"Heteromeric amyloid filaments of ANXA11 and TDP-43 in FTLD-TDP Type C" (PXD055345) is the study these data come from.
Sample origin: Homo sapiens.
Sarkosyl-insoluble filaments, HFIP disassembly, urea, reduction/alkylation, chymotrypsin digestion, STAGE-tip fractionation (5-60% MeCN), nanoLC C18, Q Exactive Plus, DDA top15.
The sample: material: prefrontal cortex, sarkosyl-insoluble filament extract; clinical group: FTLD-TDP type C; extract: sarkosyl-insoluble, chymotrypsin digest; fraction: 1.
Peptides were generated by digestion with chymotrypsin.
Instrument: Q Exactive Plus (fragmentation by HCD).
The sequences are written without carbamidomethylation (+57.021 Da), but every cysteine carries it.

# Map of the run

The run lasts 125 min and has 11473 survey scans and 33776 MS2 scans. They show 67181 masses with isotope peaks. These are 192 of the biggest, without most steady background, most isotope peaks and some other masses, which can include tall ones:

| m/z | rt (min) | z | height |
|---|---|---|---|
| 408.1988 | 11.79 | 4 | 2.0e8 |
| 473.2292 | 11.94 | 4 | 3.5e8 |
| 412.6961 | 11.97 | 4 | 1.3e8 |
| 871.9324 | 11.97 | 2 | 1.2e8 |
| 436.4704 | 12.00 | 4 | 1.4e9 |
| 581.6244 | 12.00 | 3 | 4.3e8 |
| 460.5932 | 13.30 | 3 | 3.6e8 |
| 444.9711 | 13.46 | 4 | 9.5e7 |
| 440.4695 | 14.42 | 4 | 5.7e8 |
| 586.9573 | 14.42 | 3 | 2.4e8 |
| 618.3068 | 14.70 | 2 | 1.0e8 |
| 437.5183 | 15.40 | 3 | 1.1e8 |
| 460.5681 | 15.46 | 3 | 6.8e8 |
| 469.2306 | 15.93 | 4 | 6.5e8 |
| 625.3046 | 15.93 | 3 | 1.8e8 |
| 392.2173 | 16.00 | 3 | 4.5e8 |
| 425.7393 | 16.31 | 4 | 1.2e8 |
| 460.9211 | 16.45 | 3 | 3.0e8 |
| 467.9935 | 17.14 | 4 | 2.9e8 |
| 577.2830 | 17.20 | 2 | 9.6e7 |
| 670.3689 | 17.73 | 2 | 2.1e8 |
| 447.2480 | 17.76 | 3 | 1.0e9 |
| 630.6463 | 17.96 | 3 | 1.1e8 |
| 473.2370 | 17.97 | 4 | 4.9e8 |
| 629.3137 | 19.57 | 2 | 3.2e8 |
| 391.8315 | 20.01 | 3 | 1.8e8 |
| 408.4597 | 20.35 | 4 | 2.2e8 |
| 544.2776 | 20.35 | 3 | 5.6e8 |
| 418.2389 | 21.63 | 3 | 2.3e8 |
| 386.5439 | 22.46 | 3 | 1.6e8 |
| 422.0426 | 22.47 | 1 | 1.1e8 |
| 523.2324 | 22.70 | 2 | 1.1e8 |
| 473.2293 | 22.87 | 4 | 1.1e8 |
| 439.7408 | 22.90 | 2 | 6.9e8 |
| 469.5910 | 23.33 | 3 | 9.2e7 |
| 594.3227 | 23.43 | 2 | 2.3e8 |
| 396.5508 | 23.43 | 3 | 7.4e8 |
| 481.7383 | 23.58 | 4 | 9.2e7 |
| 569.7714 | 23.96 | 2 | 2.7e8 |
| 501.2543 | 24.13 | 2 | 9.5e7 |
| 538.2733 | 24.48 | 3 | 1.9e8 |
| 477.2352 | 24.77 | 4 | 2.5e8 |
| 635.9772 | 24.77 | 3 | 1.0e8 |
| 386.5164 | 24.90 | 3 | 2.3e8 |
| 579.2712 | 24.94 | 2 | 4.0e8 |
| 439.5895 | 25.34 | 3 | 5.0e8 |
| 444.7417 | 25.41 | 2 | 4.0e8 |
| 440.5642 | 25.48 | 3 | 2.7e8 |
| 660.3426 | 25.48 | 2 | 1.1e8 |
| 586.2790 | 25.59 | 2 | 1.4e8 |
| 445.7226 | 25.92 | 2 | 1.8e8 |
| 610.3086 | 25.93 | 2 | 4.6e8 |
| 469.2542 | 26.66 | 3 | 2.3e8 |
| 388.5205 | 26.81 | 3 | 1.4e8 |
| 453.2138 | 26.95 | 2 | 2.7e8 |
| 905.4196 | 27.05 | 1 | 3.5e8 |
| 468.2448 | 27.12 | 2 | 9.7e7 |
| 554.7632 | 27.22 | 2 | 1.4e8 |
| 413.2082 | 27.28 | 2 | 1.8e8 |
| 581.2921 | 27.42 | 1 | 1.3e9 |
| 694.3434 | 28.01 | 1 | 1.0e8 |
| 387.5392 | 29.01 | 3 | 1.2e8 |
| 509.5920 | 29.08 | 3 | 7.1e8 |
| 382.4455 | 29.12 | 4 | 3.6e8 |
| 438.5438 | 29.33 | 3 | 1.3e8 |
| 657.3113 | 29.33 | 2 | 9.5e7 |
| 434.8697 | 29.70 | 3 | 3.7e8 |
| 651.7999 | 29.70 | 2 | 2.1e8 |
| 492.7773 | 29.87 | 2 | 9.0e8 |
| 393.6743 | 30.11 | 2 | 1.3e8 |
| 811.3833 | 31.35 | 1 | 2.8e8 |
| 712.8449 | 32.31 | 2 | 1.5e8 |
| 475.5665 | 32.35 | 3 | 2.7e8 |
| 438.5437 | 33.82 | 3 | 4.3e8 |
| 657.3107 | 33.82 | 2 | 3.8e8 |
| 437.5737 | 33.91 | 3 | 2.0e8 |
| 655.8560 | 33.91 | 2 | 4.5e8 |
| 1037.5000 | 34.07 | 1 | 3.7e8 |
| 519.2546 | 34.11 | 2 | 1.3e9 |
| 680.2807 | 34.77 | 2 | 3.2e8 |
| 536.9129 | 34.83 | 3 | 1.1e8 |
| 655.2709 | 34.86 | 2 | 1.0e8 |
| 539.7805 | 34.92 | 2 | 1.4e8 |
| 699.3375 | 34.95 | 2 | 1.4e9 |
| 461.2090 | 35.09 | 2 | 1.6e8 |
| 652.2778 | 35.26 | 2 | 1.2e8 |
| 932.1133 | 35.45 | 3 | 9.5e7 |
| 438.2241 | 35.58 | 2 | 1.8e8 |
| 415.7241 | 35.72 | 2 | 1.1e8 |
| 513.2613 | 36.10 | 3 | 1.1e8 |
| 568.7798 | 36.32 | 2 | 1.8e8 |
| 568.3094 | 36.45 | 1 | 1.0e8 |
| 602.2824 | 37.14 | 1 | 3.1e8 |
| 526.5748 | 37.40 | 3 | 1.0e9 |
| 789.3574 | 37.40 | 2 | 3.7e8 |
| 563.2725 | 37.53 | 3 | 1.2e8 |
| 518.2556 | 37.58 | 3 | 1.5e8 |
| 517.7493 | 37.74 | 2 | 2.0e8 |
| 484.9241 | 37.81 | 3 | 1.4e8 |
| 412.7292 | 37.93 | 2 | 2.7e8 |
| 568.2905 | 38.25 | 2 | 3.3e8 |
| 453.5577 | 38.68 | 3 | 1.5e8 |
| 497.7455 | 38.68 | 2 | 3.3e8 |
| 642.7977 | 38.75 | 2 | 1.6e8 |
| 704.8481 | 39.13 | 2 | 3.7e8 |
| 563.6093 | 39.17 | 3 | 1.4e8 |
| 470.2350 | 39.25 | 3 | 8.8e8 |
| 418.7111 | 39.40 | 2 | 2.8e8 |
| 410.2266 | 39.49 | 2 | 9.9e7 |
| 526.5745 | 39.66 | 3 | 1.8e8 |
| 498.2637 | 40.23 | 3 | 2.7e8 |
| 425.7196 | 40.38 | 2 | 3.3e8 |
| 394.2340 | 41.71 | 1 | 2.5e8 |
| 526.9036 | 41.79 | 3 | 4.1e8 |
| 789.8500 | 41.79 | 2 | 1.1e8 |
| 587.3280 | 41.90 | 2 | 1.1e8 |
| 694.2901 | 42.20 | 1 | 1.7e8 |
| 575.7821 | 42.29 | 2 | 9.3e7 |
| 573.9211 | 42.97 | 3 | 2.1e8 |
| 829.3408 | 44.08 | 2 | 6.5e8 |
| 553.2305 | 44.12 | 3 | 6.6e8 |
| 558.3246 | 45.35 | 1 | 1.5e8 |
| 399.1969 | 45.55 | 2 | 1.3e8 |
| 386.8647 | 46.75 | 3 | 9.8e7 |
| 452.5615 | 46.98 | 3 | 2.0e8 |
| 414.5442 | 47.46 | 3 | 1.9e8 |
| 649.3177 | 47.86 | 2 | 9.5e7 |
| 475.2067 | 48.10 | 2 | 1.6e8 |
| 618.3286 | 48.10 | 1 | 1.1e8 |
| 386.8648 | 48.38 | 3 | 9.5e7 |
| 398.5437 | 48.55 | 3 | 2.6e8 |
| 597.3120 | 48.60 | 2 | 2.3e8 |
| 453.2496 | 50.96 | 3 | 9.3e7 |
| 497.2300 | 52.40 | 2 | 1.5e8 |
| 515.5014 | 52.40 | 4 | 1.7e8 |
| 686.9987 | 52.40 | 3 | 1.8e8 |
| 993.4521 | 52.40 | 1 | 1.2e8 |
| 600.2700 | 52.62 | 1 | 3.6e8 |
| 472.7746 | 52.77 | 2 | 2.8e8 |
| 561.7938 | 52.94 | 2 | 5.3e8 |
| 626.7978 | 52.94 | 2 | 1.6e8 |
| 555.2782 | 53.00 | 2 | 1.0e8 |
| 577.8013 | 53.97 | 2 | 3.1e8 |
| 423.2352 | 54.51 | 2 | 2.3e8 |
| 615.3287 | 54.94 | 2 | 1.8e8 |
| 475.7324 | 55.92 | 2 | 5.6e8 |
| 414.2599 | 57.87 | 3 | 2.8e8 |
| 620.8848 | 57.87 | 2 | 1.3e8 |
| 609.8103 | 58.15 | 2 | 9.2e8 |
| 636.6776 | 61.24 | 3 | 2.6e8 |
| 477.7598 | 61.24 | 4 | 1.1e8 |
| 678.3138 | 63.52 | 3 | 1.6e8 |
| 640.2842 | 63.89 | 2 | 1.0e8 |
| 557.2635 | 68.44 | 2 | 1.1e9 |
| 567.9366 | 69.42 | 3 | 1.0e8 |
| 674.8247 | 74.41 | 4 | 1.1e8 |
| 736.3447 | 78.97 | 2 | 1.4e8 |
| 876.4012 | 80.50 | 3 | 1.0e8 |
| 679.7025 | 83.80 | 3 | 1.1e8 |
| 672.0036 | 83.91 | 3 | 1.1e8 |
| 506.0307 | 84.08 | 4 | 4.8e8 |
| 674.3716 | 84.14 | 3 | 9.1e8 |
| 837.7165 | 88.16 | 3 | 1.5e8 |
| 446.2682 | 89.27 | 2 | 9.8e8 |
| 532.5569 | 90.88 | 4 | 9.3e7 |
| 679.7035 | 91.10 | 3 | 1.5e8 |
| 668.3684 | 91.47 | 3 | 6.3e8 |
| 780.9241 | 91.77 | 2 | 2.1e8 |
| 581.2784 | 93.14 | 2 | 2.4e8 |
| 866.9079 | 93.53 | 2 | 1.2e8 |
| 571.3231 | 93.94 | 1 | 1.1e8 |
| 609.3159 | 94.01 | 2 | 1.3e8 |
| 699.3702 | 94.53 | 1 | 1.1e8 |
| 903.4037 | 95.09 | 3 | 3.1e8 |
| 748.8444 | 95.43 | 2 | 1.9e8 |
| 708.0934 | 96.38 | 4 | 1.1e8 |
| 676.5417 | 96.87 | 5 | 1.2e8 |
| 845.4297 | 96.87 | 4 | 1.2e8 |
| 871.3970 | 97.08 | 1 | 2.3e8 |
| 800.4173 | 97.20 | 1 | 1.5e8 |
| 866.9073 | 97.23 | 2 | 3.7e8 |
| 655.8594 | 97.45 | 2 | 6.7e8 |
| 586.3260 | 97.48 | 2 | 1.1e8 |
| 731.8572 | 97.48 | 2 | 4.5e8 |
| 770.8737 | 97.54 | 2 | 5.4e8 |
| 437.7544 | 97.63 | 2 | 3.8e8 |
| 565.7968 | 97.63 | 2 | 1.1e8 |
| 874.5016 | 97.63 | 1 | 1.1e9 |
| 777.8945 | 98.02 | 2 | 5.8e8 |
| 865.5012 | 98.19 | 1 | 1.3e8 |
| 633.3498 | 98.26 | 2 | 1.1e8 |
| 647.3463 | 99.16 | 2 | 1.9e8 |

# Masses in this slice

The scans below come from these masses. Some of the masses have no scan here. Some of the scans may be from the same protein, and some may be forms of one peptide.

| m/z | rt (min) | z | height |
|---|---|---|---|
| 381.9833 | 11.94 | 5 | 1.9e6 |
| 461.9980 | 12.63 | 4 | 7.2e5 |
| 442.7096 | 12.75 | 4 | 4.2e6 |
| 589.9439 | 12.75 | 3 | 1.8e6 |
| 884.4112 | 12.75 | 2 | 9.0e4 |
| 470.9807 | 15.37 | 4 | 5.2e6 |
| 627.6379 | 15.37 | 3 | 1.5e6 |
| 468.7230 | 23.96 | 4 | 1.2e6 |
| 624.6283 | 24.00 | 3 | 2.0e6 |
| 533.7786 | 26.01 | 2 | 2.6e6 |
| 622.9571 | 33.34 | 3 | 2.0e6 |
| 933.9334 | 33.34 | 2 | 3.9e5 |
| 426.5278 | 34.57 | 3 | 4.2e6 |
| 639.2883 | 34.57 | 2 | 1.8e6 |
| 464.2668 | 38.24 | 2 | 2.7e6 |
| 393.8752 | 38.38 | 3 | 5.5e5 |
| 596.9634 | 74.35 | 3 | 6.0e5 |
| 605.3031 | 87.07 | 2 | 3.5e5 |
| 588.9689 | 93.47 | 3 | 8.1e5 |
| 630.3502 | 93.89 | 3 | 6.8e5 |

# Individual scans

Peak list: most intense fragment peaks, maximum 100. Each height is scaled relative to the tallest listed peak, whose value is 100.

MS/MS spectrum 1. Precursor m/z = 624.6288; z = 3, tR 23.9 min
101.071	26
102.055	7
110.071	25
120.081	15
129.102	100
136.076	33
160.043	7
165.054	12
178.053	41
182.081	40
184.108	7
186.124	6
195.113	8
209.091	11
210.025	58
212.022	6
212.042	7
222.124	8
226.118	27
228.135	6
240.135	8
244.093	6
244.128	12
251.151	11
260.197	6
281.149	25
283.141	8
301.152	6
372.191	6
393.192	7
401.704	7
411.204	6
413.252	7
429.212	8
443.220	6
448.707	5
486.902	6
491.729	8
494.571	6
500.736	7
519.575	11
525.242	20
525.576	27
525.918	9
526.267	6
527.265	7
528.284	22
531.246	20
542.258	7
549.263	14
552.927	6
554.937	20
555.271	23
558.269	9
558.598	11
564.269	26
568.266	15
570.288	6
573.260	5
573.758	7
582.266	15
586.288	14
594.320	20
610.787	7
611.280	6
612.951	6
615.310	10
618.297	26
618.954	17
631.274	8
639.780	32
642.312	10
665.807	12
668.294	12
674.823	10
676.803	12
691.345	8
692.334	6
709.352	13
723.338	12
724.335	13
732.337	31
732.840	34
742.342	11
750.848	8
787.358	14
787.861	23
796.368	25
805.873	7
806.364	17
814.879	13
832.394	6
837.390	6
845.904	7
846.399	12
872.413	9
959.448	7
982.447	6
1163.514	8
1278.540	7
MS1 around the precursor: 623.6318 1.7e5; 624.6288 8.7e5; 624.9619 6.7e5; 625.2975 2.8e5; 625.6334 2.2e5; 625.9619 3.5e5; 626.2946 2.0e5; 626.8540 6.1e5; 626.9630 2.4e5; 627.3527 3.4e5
Proposed peptide: DKQRPCQSYN[Deamidated]GKQVY
Assignment confidence: 98%
Peak annotations: [(101.07, "imm(Q)"), (136.08, "imm(Y)"), (182.08, "y1"), (226.12, "b2-H2O"), (244.13, "b2"), (281.15, "y2"), (301.15, "internal N[Deamidated]GK"), (372.19, "b3"), (393.19, "b6++"), (413.25, "internal GKQV"), (429.21, "internal N[Deamidated]GKQ"), (448.71, "b7-NH3++"), (491.73, "b8-H2O++"), (500.74, "b8++"), (528.28, "b4"), (573.26, "b9-H2O++"), (573.76, "b9-NH3++"), (582.27, "b9++"), (586.29, "y14+++"), (594.32, "y5"), (618.95, "precursor-NH3+++"), (631.27, "b10-NH3++"), (639.78, "b10++"), (668.29, "b11++"), (709.35, "y6"), (723.34, "b12-H2O++"), (732.34, "b12++"), (732.84, "b12++ iso1"), (742.34, "y12-NH3++"), (750.85, "y12++"), (787.36, "b13-H2O++"), (787.86, "b13-NH3++"), (796.37, "b13++"), (805.87, "y13-H2O++"), (806.36, "y13-NH3++"), (814.88, "y13++"), (837.39, "b14-NH3++"), (845.90, "b14++"), (846.40, "b14++ iso1"), (872.41, "y7"), (959.45, "y8"), (982.45, "b8-H2O"), (1163.51, "b9"), (1278.54, "b10")]

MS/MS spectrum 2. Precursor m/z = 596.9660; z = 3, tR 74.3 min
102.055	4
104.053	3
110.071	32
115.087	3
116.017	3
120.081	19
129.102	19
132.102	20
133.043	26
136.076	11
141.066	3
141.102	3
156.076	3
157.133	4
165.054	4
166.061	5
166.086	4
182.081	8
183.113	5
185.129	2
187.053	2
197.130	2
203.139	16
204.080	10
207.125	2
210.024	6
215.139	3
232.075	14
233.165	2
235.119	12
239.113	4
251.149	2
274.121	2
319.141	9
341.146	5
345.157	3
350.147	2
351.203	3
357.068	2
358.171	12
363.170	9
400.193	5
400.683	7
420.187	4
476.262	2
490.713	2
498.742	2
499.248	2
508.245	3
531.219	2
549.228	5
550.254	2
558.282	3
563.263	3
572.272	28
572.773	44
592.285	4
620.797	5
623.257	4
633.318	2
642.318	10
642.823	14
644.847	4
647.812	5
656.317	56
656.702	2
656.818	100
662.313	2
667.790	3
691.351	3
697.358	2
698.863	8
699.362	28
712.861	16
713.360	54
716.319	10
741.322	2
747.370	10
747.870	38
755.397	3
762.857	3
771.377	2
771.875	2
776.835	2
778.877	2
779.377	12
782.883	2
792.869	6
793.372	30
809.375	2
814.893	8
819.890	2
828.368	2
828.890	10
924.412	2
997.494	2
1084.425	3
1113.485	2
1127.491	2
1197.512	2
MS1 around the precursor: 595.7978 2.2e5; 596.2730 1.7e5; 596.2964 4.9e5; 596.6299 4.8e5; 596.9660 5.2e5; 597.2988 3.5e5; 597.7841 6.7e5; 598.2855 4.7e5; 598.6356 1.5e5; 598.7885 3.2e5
Proposed peptide: RAGDREDITEPAICAL with an M+2 precursor
Assignment confidence: 99%
Peak annotations: [(102.06, "imm(E)"), (132.10, "y1"), (133.04, "imm(C(cam))"), (185.13, "y2-H2O"), (203.14, "y2"), (345.16, "y3-H2O"), (363.17, "y3"), (400.19, "b4"), (400.68, "b7++"), (498.74, "b9-H2O++"), (499.25, "b9-H2O++ iso1"), (563.26, "b10-H2O++"), (572.27, "b10++"), (572.77, "b10++ iso1"), (620.80, "b11++"), (656.32, "b12++"), (656.82, "b12++ iso1"), (712.86, "b13++"), (713.36, "b13++ iso1"), (792.87, "b14++"), (793.37, "b14++ iso1")]

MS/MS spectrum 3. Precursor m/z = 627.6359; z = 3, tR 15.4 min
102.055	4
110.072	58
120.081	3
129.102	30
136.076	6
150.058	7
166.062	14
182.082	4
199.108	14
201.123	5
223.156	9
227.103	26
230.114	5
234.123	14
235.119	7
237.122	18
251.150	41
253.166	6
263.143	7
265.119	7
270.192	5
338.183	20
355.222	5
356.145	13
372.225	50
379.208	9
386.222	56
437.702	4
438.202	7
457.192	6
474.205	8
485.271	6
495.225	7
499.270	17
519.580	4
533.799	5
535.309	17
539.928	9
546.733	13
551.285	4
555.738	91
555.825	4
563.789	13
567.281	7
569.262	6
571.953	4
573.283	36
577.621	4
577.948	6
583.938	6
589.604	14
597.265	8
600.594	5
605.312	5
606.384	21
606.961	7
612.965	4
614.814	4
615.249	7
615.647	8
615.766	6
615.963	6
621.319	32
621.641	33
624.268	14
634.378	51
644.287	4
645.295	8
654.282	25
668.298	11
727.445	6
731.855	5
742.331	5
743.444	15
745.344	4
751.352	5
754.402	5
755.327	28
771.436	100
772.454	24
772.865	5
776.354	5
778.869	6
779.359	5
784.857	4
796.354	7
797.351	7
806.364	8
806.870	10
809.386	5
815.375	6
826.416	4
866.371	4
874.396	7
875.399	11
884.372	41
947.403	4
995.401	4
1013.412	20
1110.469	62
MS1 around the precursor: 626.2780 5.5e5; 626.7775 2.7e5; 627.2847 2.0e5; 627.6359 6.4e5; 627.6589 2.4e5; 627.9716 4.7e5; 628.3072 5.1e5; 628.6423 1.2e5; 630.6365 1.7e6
Proposed peptide: LRQHVHPEETGGSDRY
Assignment confidence: 99%
Peak annotations: [(102.06, "imm(E)"), (110.07, "imm(H)"), (136.08, "imm(Y)"), (182.08, "y1"), (199.11, "internal PE-CO"), (227.10, "internal PE"), (235.12, "internal HP"), (253.17, "b2-NH3"), (270.19, "b2"), (338.18, "y2"), (356.15, "internal PEE"), (386.22, "b6++"), (457.19, "internal PEET"), (495.23, "y13+++"), (499.27, "b8++"), (535.31, "b4"), (546.73, "y10-H2O++"), (555.74, "y10++"), (563.79, "b9++"), (597.27, "y5"), (605.31, "b10-H2O++"), (606.38, "a5"), (621.64, "precursor-H2O+++"), (624.27, "y11++"), (634.38, "b5"), (654.28, "y6"), (742.33, "y13++"), (743.44, "a6"), (755.33, "y7"), (771.44, "b6"), (797.35, "y14-H2O++"), (806.36, "y14++"), (806.87, "y14++ iso1"), (866.37, "y8-H2O"), (875.40, "y15-H2O++"), (884.37, "y8"), (995.40, "y9-H2O"), (1013.41, "y9"), (1110.47, "y10")]

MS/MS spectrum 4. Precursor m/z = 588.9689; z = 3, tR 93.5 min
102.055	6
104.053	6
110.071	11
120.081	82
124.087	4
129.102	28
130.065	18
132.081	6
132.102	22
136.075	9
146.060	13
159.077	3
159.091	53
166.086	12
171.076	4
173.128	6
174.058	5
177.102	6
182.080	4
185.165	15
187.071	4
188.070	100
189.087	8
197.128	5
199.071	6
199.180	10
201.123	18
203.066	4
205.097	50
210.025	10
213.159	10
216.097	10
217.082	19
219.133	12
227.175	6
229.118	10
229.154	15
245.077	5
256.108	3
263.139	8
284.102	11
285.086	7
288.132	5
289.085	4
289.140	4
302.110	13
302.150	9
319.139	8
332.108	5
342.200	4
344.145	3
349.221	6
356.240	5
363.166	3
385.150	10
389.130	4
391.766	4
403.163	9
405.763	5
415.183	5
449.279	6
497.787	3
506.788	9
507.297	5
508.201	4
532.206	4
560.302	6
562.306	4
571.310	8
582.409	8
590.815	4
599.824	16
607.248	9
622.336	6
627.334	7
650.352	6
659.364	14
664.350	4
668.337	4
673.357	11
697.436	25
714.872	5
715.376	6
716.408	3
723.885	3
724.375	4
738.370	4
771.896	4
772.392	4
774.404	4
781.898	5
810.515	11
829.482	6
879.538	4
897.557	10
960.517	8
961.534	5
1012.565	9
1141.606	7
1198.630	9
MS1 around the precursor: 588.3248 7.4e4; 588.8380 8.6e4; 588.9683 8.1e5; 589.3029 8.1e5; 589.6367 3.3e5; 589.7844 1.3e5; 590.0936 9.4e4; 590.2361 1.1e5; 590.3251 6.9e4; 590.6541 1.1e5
Proposed peptide: unknown

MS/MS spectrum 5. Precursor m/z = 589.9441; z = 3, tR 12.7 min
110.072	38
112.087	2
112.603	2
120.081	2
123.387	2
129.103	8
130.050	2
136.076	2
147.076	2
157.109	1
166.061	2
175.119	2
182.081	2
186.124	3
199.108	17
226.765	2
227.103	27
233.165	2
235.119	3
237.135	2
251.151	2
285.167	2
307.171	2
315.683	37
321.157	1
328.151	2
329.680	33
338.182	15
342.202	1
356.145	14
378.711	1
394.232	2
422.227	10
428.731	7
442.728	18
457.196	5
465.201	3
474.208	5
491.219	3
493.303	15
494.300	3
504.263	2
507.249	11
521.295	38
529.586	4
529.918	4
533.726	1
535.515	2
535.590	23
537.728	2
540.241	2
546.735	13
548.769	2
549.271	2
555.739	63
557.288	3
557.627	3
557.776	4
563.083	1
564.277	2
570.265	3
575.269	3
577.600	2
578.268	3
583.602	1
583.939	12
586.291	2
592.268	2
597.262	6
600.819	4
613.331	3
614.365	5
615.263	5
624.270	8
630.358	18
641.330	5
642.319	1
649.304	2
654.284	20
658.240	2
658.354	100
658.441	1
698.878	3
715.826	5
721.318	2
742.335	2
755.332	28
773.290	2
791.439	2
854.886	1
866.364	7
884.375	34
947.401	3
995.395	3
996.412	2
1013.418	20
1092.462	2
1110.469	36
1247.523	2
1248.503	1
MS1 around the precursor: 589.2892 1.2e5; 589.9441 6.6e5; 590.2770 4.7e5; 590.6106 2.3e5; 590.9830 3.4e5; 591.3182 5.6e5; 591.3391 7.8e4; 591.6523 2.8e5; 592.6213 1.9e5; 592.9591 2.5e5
Against scan 3, this peptide measures about 113.08 Da lighter. Shared peaks include that scan's y6, y7, y8, y9, y10, y10++, y11++ and y13++. Shifted by that mass, divided by the ion's charge: scan 3's b4 to 422.23 (b3 here), b5 to 521.30 (b4 here), b6 to 658.35 (b5 here), b6++ to 329.68 (b5++ here), b8++ to 442.73 (b7++ here).
Proposed peptide: RQHVHPEETGGSDRY
Assignment confidence: 99%
Peak annotations: [(110.07, "imm(H)"), (112.09, "imm(R-NH3)"), (136.08, "imm(Y)"), (182.08, "y1"), (199.11, "internal PE-CO"), (227.10, "internal PE"), (235.12, "internal HP"), (237.14, "internal HV"), (285.17, "b2"), (321.16, "y2-NH3"), (329.68, "b5++"), (338.18, "y2"), (356.15, "internal PEE"), (394.23, "a3"), (422.23, "b3"), (442.73, "b7++"), (457.20, "internal PEET"), (493.30, "a4"), (504.26, "b4-NH3"), (507.25, "b8++"), (521.30, "b4"), (540.24, "y4"), (546.74, "y10-H2O++"), (548.77, "b9-H2O++"), (549.27, "b9-H2O++ iso1"), (555.74, "y10++"), (557.78, "b9++"), (583.94, "precursor-H2O+++"), (597.26, "y5"), (615.26, "y11-H2O++"), (624.27, "y11++"), (630.36, "a5"), (641.33, "b5-NH3"), (649.30, "b12-H2O++"), (654.28, "y6"), (658.35, "b5"), (715.83, "b13++"), (742.34, "y13++"), (755.33, "y7"), (866.36, "y8-H2O"), (884.38, "y8"), (1013.42, "y9"), (1092.46, "y10-H2O"), (1110.47, "y10"), (1247.52, "y11")]

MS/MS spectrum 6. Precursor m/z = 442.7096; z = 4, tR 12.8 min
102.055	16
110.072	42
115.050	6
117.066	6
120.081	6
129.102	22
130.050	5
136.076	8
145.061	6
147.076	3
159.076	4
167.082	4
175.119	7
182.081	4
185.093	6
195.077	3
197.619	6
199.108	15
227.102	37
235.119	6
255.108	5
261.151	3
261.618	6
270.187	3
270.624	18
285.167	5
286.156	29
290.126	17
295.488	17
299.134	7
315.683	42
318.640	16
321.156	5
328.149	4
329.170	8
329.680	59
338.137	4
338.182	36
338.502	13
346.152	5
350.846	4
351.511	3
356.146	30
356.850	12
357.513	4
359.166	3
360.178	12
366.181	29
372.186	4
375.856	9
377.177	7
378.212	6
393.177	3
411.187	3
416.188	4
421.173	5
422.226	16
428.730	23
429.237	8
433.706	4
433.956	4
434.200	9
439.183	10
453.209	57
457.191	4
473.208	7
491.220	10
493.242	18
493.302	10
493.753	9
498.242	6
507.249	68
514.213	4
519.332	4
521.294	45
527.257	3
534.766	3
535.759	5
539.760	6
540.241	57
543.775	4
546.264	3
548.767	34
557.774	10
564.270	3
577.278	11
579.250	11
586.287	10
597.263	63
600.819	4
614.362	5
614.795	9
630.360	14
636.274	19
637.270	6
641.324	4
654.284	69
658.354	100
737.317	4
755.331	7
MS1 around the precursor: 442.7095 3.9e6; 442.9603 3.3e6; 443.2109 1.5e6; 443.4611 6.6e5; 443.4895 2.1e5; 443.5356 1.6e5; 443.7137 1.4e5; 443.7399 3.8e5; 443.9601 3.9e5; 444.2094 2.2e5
The same neutral mass as scan 5, at another charge and at about the same time. Shared peaks include that scan's b8++, b9++, y1, y2, y4, y5, y6 and y7.
Proposed peptide: RQHVHPEETGGSDRY
Assignment confidence: 99%
Peak annotations: [(102.06, "imm(E)"), (110.07, "imm(H)"), (115.05, "internal GG"), (117.07, "internal GS-CO"), (136.08, "imm(Y)"), (145.06, "internal GS"), (159.08, "internal TG"), (182.08, "y1"), (199.11, "internal PE-CO"), (227.10, "internal PE"), (235.12, "internal HP"), (261.15, "b4++"), (261.62, "y4-H2O++"), (270.62, "y4++"), (285.17, "b2"), (290.13, "y5-H2O++"), (295.49, "b7+++"), (299.13, "y5++"), (318.64, "y6-H2O++"), (321.16, "y2-NH3"), (329.68, "b5++"), (338.14, "internal PEE-H2O"), (338.18, "y2"), (338.50, "b8+++"), (356.15, "internal PEE"), (359.17, "internal SDR"), (372.19, "b9+++"), (416.19, "internal GSDR"), (422.23, "b3"), (453.21, "y3"), (457.19, "internal PEET"), (493.30, "a4"), (498.24, "b8-H2O++"), (507.25, "b8++"), (514.21, "internal PEETG"), (521.29, "b4"), (540.24, "y4"), (548.77, "b9-H2O++"), (557.77, "b9++"), (577.28, "b10-H2O++"), (579.25, "y5-H2O"), (586.29, "b10++"), (597.26, "y5"), (614.80, "b11++"), (630.36, "a5"), (636.27, "y6-H2O"), (641.32, "b5-NH3"), (654.28, "y6"), (658.35, "b5"), (737.32, "y7-H2O"), (755.33, "y7")]

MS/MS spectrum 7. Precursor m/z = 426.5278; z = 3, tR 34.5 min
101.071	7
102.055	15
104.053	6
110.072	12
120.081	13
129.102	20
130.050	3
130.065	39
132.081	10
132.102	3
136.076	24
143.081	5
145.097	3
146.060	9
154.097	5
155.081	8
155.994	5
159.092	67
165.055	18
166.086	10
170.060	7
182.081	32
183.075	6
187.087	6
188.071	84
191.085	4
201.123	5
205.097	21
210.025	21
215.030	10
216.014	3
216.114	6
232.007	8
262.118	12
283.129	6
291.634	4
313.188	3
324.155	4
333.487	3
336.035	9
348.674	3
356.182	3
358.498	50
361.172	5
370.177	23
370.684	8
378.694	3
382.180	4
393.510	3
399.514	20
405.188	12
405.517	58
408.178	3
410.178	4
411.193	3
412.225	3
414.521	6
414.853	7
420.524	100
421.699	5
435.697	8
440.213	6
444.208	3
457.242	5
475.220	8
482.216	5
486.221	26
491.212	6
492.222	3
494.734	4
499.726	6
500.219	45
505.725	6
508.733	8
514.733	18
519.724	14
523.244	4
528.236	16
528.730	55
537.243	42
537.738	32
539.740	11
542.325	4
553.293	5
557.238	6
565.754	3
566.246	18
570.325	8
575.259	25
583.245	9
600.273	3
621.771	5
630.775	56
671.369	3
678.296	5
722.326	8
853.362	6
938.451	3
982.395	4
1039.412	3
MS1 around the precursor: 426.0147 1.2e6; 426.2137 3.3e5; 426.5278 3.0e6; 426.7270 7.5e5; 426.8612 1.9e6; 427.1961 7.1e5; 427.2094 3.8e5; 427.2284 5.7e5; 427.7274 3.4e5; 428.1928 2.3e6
Proposed peptide: QAERDRMEGW
Assignment confidence: 99%
Peak annotations: [(101.07, "a1"), (102.06, "imm(E)"), (104.05, "imm(M)"), (159.09, "imm(W)"), (183.08, "b2-NH3"), (187.09, "y1-H2O"), (205.10, "y1"), (262.12, "y2"), (291.63, "b5-H2O++"), (370.18, "b6-NH3++"), (378.69, "b6++"), (420.52, "precursor-H2O+++"), (435.70, "b7-NH3++"), (444.21, "b7++"), (475.22, "y7++"), (499.73, "b8-H2O++"), (500.22, "b8-NH3++"), (508.73, "b8++"), (528.24, "b9-H2O++"), (528.73, "b9-NH3++"), (537.24, "b9++"), (539.74, "y8++"), (566.25, "y9-H2O++"), (575.26, "y9++"), (583.25, "b5-NH3"), (600.27, "b5"), (678.30, "y5")]

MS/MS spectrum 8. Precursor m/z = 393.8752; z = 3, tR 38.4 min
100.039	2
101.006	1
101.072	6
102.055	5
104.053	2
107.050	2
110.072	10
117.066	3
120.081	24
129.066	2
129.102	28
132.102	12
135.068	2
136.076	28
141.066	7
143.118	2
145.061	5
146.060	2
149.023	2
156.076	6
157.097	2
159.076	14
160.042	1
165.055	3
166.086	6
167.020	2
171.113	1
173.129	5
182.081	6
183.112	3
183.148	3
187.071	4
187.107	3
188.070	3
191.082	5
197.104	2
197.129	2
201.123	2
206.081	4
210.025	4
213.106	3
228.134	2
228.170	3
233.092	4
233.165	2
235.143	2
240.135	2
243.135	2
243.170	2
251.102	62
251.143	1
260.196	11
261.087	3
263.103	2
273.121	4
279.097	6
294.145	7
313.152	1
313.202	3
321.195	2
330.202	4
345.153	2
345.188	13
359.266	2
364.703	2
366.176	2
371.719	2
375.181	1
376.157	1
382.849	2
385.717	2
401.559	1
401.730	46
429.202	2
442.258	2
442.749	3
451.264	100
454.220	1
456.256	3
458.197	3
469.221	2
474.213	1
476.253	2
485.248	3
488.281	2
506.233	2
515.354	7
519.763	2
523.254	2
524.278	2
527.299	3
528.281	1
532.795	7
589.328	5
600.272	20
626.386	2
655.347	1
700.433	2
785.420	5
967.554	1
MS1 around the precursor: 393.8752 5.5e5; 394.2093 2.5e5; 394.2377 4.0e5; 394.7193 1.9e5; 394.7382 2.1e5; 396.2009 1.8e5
Proposed peptide: DYVGRTAREL
Assignment confidence: 99%
Peak annotations: [(102.06, "imm(E)"), (129.10, "internal VG-CO"), (132.10, "y1"), (136.08, "imm(Y)"), (157.10, "internal VG"), (243.14, "y2-H2O"), (251.10, "a2"), (261.09, "b2-H2O"), (279.10, "b2"), (364.70, "y6-NH3++"), (401.73, "y7++"), (442.26, "y8-H2O++"), (442.75, "y8-NH3++"), (451.26, "y8++"), (488.28, "y4"), (524.28, "y9-NH3++"), (532.80, "y9++"), (589.33, "y5"), (785.42, "y7-NH3")]
Likely also present: SGQGVVKL, charge 2, m/z 394.24; its peaks: b2 145.06, y2 260.20, b3 273.12, y3 359.27, y5 515.35, b6 528.28, y7 700.43

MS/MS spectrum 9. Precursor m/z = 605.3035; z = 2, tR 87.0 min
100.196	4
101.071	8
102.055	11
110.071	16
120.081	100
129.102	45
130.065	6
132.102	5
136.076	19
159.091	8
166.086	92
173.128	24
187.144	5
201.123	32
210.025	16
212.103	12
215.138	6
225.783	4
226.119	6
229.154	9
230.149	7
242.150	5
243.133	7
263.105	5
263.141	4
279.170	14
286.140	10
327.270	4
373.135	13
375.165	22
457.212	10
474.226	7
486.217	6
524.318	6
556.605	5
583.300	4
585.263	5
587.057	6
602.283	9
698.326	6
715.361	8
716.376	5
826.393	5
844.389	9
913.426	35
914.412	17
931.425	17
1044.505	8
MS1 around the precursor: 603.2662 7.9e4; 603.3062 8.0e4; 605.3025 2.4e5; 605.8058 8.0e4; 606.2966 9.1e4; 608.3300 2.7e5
Proposed peptide: TKDEQLESLF
Assignment confidence: 98%
Peak annotations: [(101.07, "imm(Q)"), (102.06, "imm(E)"), (120.08, "imm(F)"), (166.09, "y1"), (173.13, "internal SL-CO"), (201.12, "internal SL"), (215.14, "internal LE-CO"), (230.15, "b2"), (242.15, "internal QL"), (243.13, "internal LE"), (279.17, "y2"), (373.14, "internal DEQ"), (457.21, "b8-H2O++"), (474.23, "b4"), (486.22, "internal DEQL"), (602.28, "b5"), (698.33, "b6-NH3"), (715.36, "b6"), (826.39, "b7-H2O"), (844.39, "b7"), (913.43, "b8-H2O"), (914.41, "b8-NH3"), (931.43, "b8"), (1044.51, "b9")]

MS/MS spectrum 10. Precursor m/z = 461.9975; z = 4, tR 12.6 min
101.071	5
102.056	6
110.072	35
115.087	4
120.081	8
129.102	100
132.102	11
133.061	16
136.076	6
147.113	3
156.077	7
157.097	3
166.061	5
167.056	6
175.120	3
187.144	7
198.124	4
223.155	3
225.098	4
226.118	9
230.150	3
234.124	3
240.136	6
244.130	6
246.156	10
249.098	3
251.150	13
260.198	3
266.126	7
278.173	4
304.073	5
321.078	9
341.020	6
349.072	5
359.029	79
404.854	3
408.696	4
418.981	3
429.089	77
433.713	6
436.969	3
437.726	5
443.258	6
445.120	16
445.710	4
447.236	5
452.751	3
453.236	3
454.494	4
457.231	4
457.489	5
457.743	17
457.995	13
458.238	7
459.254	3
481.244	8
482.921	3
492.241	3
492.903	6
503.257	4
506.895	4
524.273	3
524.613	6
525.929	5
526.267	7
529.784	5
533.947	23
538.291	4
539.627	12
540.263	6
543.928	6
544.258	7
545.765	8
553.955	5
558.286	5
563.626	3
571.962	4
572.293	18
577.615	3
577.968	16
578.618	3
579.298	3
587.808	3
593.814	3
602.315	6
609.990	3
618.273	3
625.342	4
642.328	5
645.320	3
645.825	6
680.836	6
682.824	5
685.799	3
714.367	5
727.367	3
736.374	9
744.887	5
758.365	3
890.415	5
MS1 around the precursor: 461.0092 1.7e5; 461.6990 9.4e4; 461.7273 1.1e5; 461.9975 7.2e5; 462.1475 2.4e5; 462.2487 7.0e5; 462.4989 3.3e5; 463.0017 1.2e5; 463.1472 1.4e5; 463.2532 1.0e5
Proposed peptide: IRERSLESSQRQEAR
Assignment confidence: 99%
Peak annotations: [(101.07, "imm(Q)"), (102.06, "imm(E)"), (175.12, "y1"), (246.16, "y2"), (278.17, "b4++"), (437.73, "y7++"), (457.74, "precursor-NH3++++"), (458.00, "precursor-NH3++++ iso1"), (481.24, "y8++"), (482.92, "y12+++"), (503.26, "y4"), (525.93, "y13+++"), (526.27, "y13+++ iso1"), (529.78, "b9++"), (533.95, "b13+++"), (545.77, "y9++"), (577.97, "y14+++"), (593.81, "b10++"), (602.32, "y10++"), (625.34, "b5-NH3"), (642.33, "y5-NH3"), (645.83, "y11++")]

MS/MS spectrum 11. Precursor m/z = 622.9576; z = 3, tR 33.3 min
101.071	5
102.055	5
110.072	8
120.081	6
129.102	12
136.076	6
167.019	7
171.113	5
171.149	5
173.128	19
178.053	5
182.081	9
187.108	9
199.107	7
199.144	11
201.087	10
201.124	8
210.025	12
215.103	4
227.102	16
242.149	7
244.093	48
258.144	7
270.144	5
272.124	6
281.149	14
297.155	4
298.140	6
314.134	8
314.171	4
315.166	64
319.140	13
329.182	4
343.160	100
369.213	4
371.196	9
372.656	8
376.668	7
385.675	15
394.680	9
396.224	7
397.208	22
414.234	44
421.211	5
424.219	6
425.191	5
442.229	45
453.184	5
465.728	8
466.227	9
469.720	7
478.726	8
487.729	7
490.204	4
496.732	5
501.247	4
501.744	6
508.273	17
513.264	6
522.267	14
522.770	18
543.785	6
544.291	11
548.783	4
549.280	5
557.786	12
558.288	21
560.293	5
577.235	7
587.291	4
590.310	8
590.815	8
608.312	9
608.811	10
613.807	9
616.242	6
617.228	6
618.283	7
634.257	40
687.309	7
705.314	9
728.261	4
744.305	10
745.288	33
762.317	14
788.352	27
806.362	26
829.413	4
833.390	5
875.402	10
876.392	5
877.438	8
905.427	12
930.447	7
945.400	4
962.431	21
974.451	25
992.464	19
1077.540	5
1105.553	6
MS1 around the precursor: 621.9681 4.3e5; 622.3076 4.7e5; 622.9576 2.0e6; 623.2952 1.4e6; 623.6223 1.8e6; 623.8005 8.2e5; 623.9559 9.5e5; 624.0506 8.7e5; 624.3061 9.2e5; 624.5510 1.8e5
Proposed peptide: SRDASTSTVSIQGSGNHY
Assignment confidence: 99%
Peak annotations: [(101.07, "imm(Q)"), (110.07, "imm(H)"), (136.08, "imm(Y)"), (182.08, "y1"), (319.14, "y2"), (329.18, "internal SIQ"), (372.66, "y7-H2O++"), (394.68, "b8-H2O++"), (487.73, "b10-H2O++"), (490.20, "y4"), (496.73, "b10++"), (577.24, "y5"), (616.24, "y6-H2O"), (617.23, "y6-NH3"), (618.28, "b6"), (634.26, "y6"), (687.31, "b7-H2O"), (705.31, "b7"), (744.31, "y7-H2O"), (745.29, "y7-NH3"), (762.32, "y7"), (788.35, "b8-H2O"), (806.36, "b8"), (875.40, "y8"), (877.44, "a9"), (905.43, "b9"), (945.40, "y9-NH3"), (962.43, "y9"), (974.45, "b10-H2O"), (992.46, "b10"), (1105.55, "b11")]

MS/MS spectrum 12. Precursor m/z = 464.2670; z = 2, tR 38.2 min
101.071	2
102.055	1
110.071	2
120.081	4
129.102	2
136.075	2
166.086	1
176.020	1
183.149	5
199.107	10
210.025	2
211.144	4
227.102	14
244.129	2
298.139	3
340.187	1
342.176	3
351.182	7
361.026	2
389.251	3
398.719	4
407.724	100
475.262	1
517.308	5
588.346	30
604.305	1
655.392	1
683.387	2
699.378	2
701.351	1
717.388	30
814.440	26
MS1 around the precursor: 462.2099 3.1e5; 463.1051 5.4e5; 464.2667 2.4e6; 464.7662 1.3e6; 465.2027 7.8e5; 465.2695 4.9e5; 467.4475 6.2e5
Proposed peptide: IPEAQTRL
Assignment confidence: 99%
Peak annotations: [(101.07, "imm(Q)"), (102.06, "imm(E)"), (183.15, "a2"), (199.11, "internal PE-CO"), (211.14, "b2"), (227.10, "internal PE"), (298.14, "internal PEA"), (340.19, "b3"), (389.25, "y3"), (398.72, "b7++"), (407.72, "y7++"), (517.31, "y4"), (588.35, "y5"), (699.38, "y6-H2O"), (717.39, "y6"), (814.44, "y7")]

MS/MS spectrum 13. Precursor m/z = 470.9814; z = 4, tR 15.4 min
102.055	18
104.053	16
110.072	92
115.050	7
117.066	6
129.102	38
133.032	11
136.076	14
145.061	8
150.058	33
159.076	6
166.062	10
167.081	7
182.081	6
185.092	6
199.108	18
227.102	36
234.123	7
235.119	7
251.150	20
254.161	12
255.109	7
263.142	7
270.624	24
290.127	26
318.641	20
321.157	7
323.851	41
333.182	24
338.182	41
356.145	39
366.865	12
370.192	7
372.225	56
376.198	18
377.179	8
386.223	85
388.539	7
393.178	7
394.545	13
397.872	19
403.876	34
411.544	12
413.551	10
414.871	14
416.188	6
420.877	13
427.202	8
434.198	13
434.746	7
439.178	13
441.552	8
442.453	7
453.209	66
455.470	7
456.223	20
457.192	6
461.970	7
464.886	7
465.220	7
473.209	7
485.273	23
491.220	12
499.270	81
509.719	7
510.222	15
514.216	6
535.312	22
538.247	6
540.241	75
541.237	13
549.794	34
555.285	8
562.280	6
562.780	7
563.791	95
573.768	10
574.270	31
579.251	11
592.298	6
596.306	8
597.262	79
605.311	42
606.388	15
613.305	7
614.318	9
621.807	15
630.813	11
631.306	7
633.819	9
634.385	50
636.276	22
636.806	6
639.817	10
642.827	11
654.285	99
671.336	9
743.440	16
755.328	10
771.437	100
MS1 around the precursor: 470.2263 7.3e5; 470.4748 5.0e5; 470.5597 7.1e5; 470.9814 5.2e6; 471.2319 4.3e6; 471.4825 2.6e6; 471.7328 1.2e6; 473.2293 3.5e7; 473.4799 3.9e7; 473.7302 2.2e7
The same neutral mass as scan 3, in a different charge state and at about the same time. Shared peaks include scan 3's b6++, b8++, b9++, y1, y2, y5, y6 and y7.
Proposed peptide: LRQHVHPEETGGSDRY
Assignment confidence: 99%
Peak annotations: [(102.06, "imm(E)"), (110.07, "imm(H)"), (115.05, "internal GG"), (117.07, "internal GS-CO"), (136.08, "imm(Y)"), (145.06, "internal GS"), (159.08, "internal TG"), (182.08, "y1"), (199.11, "internal PE-CO"), (227.10, "internal PE"), (235.12, "internal HP"), (270.62, "y4++"), (290.13, "y5-H2O++"), (318.64, "y6-H2O++"), (321.16, "y2-NH3"), (333.18, "b8+++"), (338.18, "y2"), (356.15, "internal PEE"), (376.20, "b9+++"), (386.22, "b6++"), (416.19, "internal GSDR"), (434.75, "b7++"), (453.21, "y3"), (457.19, "internal PEET"), (499.27, "b8++"), (514.22, "internal PEETG"), (535.31, "b4"), (540.24, "y4"), (563.79, "b9++"), (579.25, "y5-H2O"), (597.26, "y5"), (605.31, "b10-H2O++"), (614.32, "b10++"), (633.82, "b11-H2O++"), (636.28, "y6-H2O"), (642.83, "b11++"), (654.29, "y6"), (671.34, "b12++"), (743.44, "a6"), (755.33, "y7"), (771.44, "b6")]

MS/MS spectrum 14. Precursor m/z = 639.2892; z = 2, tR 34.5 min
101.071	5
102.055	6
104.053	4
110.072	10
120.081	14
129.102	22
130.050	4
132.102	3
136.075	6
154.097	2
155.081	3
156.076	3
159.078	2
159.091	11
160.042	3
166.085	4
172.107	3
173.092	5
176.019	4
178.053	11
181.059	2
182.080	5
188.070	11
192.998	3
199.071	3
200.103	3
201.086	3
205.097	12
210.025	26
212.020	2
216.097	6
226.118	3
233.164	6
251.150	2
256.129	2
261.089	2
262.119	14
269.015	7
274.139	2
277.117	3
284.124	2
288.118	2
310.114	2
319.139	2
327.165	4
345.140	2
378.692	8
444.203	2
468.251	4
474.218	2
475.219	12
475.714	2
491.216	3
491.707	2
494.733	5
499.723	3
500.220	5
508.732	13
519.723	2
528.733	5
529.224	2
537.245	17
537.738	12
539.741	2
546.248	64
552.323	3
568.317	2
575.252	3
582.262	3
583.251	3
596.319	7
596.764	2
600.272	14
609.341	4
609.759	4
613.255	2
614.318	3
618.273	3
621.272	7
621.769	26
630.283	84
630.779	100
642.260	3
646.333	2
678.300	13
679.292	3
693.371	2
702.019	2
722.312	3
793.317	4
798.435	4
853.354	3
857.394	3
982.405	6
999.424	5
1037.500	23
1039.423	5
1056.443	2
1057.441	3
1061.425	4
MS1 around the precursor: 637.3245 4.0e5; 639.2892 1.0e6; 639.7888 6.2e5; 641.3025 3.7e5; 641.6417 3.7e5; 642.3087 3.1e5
Same neutral mass as scan 7, in a different charge state and at about the same time. Shared peaks include that scan's b8++, b9++, y1, y2, y5, y7++, y8++ and y9++.
Proposed peptide: QAERDRMEGW
Assignment confidence: 99%
Peak annotations: [(101.07, "a1"), (102.06, "imm(E)"), (104.05, "imm(M)"), (159.09, "imm(W)"), (172.11, "a2"), (173.09, "internal AE-CO"), (200.10, "b2"), (201.09, "internal AE"), (205.10, "y1"), (261.09, "internal ME"), (262.12, "y2"), (378.69, "b6++"), (444.20, "b7++"), (475.22, "y7++"), (499.72, "b8-H2O++"), (500.22, "b8-NH3++"), (508.73, "b8++"), (528.73, "b9-NH3++"), (537.25, "b9++"), (539.74, "y8++"), (575.25, "y9++"), (582.26, "b5-H2O"), (583.25, "b5-NH3"), (600.27, "b5"), (630.28, "precursor-H2O++"), (630.78, "precursor-NH3++"), (678.30, "y5"), (793.32, "y6"), (999.42, "b8-NH3"), (1056.44, "b9-NH3")]

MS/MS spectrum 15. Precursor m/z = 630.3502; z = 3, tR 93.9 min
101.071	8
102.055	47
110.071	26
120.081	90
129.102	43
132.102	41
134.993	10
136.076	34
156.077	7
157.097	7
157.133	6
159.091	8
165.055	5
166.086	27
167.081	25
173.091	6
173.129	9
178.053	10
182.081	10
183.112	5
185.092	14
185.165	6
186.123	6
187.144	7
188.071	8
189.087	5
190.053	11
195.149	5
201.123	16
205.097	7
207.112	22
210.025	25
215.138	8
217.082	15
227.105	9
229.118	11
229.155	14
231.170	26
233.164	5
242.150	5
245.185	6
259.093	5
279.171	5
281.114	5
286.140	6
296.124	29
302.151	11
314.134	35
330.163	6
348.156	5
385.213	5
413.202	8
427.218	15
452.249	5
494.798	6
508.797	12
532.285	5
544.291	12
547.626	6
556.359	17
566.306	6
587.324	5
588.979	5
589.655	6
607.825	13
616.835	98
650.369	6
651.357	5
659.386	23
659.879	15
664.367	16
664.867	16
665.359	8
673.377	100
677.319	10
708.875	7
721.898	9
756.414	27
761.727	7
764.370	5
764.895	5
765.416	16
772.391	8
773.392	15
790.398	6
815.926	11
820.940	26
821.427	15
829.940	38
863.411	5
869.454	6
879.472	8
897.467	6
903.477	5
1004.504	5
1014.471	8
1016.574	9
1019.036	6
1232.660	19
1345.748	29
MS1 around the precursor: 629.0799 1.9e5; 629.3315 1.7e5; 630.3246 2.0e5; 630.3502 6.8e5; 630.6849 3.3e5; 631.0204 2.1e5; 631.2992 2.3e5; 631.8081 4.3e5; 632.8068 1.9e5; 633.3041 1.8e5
Proposed peptide: TGRKIPSYITDLPSEVL
Assignment confidence: 99%
Peak annotations: [(102.06, "imm(E)"), (132.10, "y1"), (136.08, "imm(Y)"), (231.17, "y2"), (296.12, "internal PSE-H2O"), (314.13, "internal PSE"), (330.16, "internal ITD"), (348.16, "internal PSY"), (413.20, "internal DLPS"), (427.22, "internal TDLP"), (508.80, "b9++"), (544.29, "y5"), (556.36, "b5"), (607.83, "b11-H2O++"), (616.84, "b11++"), (664.37, "b12-H2O++"), (664.87, "b12-NH3++"), (673.38, "b12++"), (721.90, "b13++"), (756.41, "b14-H2O++"), (765.42, "b14++"), (820.94, "b15-H2O++"), (821.43, "b15-NH3++"), (829.94, "b15++"), (879.47, "b16++"), (1232.66, "b11"), (1345.75, "b12")]

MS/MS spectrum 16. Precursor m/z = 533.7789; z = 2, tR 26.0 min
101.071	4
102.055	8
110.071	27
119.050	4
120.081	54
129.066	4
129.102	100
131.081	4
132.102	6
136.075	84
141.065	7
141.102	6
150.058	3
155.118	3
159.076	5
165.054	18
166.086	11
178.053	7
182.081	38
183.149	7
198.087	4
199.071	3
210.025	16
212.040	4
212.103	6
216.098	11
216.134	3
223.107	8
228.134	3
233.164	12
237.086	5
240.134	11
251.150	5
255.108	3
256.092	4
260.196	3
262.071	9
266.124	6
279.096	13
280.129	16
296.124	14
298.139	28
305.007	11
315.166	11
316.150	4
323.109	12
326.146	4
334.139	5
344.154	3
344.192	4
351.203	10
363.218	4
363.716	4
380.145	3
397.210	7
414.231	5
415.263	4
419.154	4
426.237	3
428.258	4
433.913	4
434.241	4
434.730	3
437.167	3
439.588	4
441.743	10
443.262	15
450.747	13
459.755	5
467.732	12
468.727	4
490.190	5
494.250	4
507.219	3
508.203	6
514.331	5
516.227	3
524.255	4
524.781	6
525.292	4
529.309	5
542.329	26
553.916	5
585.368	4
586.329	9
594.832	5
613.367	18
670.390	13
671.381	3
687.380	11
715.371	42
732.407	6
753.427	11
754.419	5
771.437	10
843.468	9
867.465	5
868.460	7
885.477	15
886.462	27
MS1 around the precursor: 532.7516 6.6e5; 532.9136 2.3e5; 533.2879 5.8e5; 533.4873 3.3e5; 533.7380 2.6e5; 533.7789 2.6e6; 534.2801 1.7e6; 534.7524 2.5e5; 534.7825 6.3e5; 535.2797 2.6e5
Proposed peptide: KSQVVAGTNY
Assignment confidence: 99%
Peak annotations: [(101.07, "imm(Q)"), (136.08, "imm(Y)"), (182.08, "y1"), (216.13, "b2"), (228.13, "internal VAG"), (279.10, "y2-NH3"), (296.12, "y2"), (315.17, "internal SQV"), (344.15, "internal AGTN"), (344.19, "b3"), (380.15, "y3-NH3"), (414.23, "internal SQVV"), (415.26, "a4"), (426.24, "b4-NH3"), (434.24, "b9-H2O++"), (434.73, "b9-NH3++"), (437.17, "y4-NH3"), (443.26, "b4"), (507.22, "y5-H2O"), (508.20, "y5-NH3"), (514.33, "a5"), (542.33, "b5"), (585.37, "a6"), (613.37, "b6"), (670.39, "b7"), (753.43, "b8-H2O"), (771.44, "b8"), (867.47, "b9-H2O"), (885.48, "b9")]

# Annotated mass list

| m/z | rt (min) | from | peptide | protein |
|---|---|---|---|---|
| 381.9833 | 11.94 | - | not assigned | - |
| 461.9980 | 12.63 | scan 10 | IRERSLESSQRQEAR | DLGAP1 |
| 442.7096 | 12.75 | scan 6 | RQHVHPEETGGSDRY | RNASE4 |
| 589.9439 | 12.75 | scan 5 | RQHVHPEETGGSDRY | RNASE4 |
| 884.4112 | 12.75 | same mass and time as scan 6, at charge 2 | RQHVHPEETGGSDRY | RNASE4 |
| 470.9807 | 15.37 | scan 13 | LRQHVHPEETGGSDRY | RNASE4 |
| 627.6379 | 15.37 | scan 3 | LRQHVHPEETGGSDRY | RNASE4 |
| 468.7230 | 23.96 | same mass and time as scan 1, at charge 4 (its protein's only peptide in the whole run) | DKQRPCQSYN[Deamidated]GKQVY | TSPAN8 (rests on one peptide) |
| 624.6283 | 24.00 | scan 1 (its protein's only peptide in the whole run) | DKQRPCQSYN[Deamidated]GKQVY | TSPAN8 (rests on one peptide) |
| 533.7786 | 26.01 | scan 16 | KSQVVAGTNY | CSTB |
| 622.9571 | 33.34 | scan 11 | SRDASTSTVSIQGSGNHY | DLGAP1 |
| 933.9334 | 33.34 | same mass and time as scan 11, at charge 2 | SRDASTSTVSIQGSGNHY | DLGAP1 |
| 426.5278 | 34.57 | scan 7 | QAERDRMEGW | DLGAP1 |
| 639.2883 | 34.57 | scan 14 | QAERDRMEGW | DLGAP1 |
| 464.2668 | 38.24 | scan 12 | IPEAQTRL | DLGAP1 (or a close relative) |
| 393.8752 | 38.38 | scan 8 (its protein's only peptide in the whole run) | DYVGRTAREL | SRGAP2 (rests on one peptide) |
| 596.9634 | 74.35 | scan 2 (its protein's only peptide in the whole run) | RAGDREDITEPAICAL with an M+2 precursor | CTNNB1 (rests on one peptide) |
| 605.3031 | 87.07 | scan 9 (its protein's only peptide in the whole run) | TKDEQLESLF | EIF2S1 (rests on one peptide) |
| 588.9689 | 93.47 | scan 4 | not assigned | - |
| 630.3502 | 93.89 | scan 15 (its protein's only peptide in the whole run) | TGRKIPSYITDLPSEVL | DESI1 (rests on one peptide) |

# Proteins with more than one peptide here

- Scans 3, 5, 6 and 13: 2 peptides of Ribonuclease 4 (RNASE4, P34096). These scans cover residues 37-52 of its 147 residues.
- Scans 7, 10, 11, 12 and 14: 4 peptides of Disks large-associated protein 1 (DLGAP1, O14490). These scans cover residues 731-748, 801-810, 928-942 and 970-977 of its 977 residues. 1 of the peptides could also come from a close relative.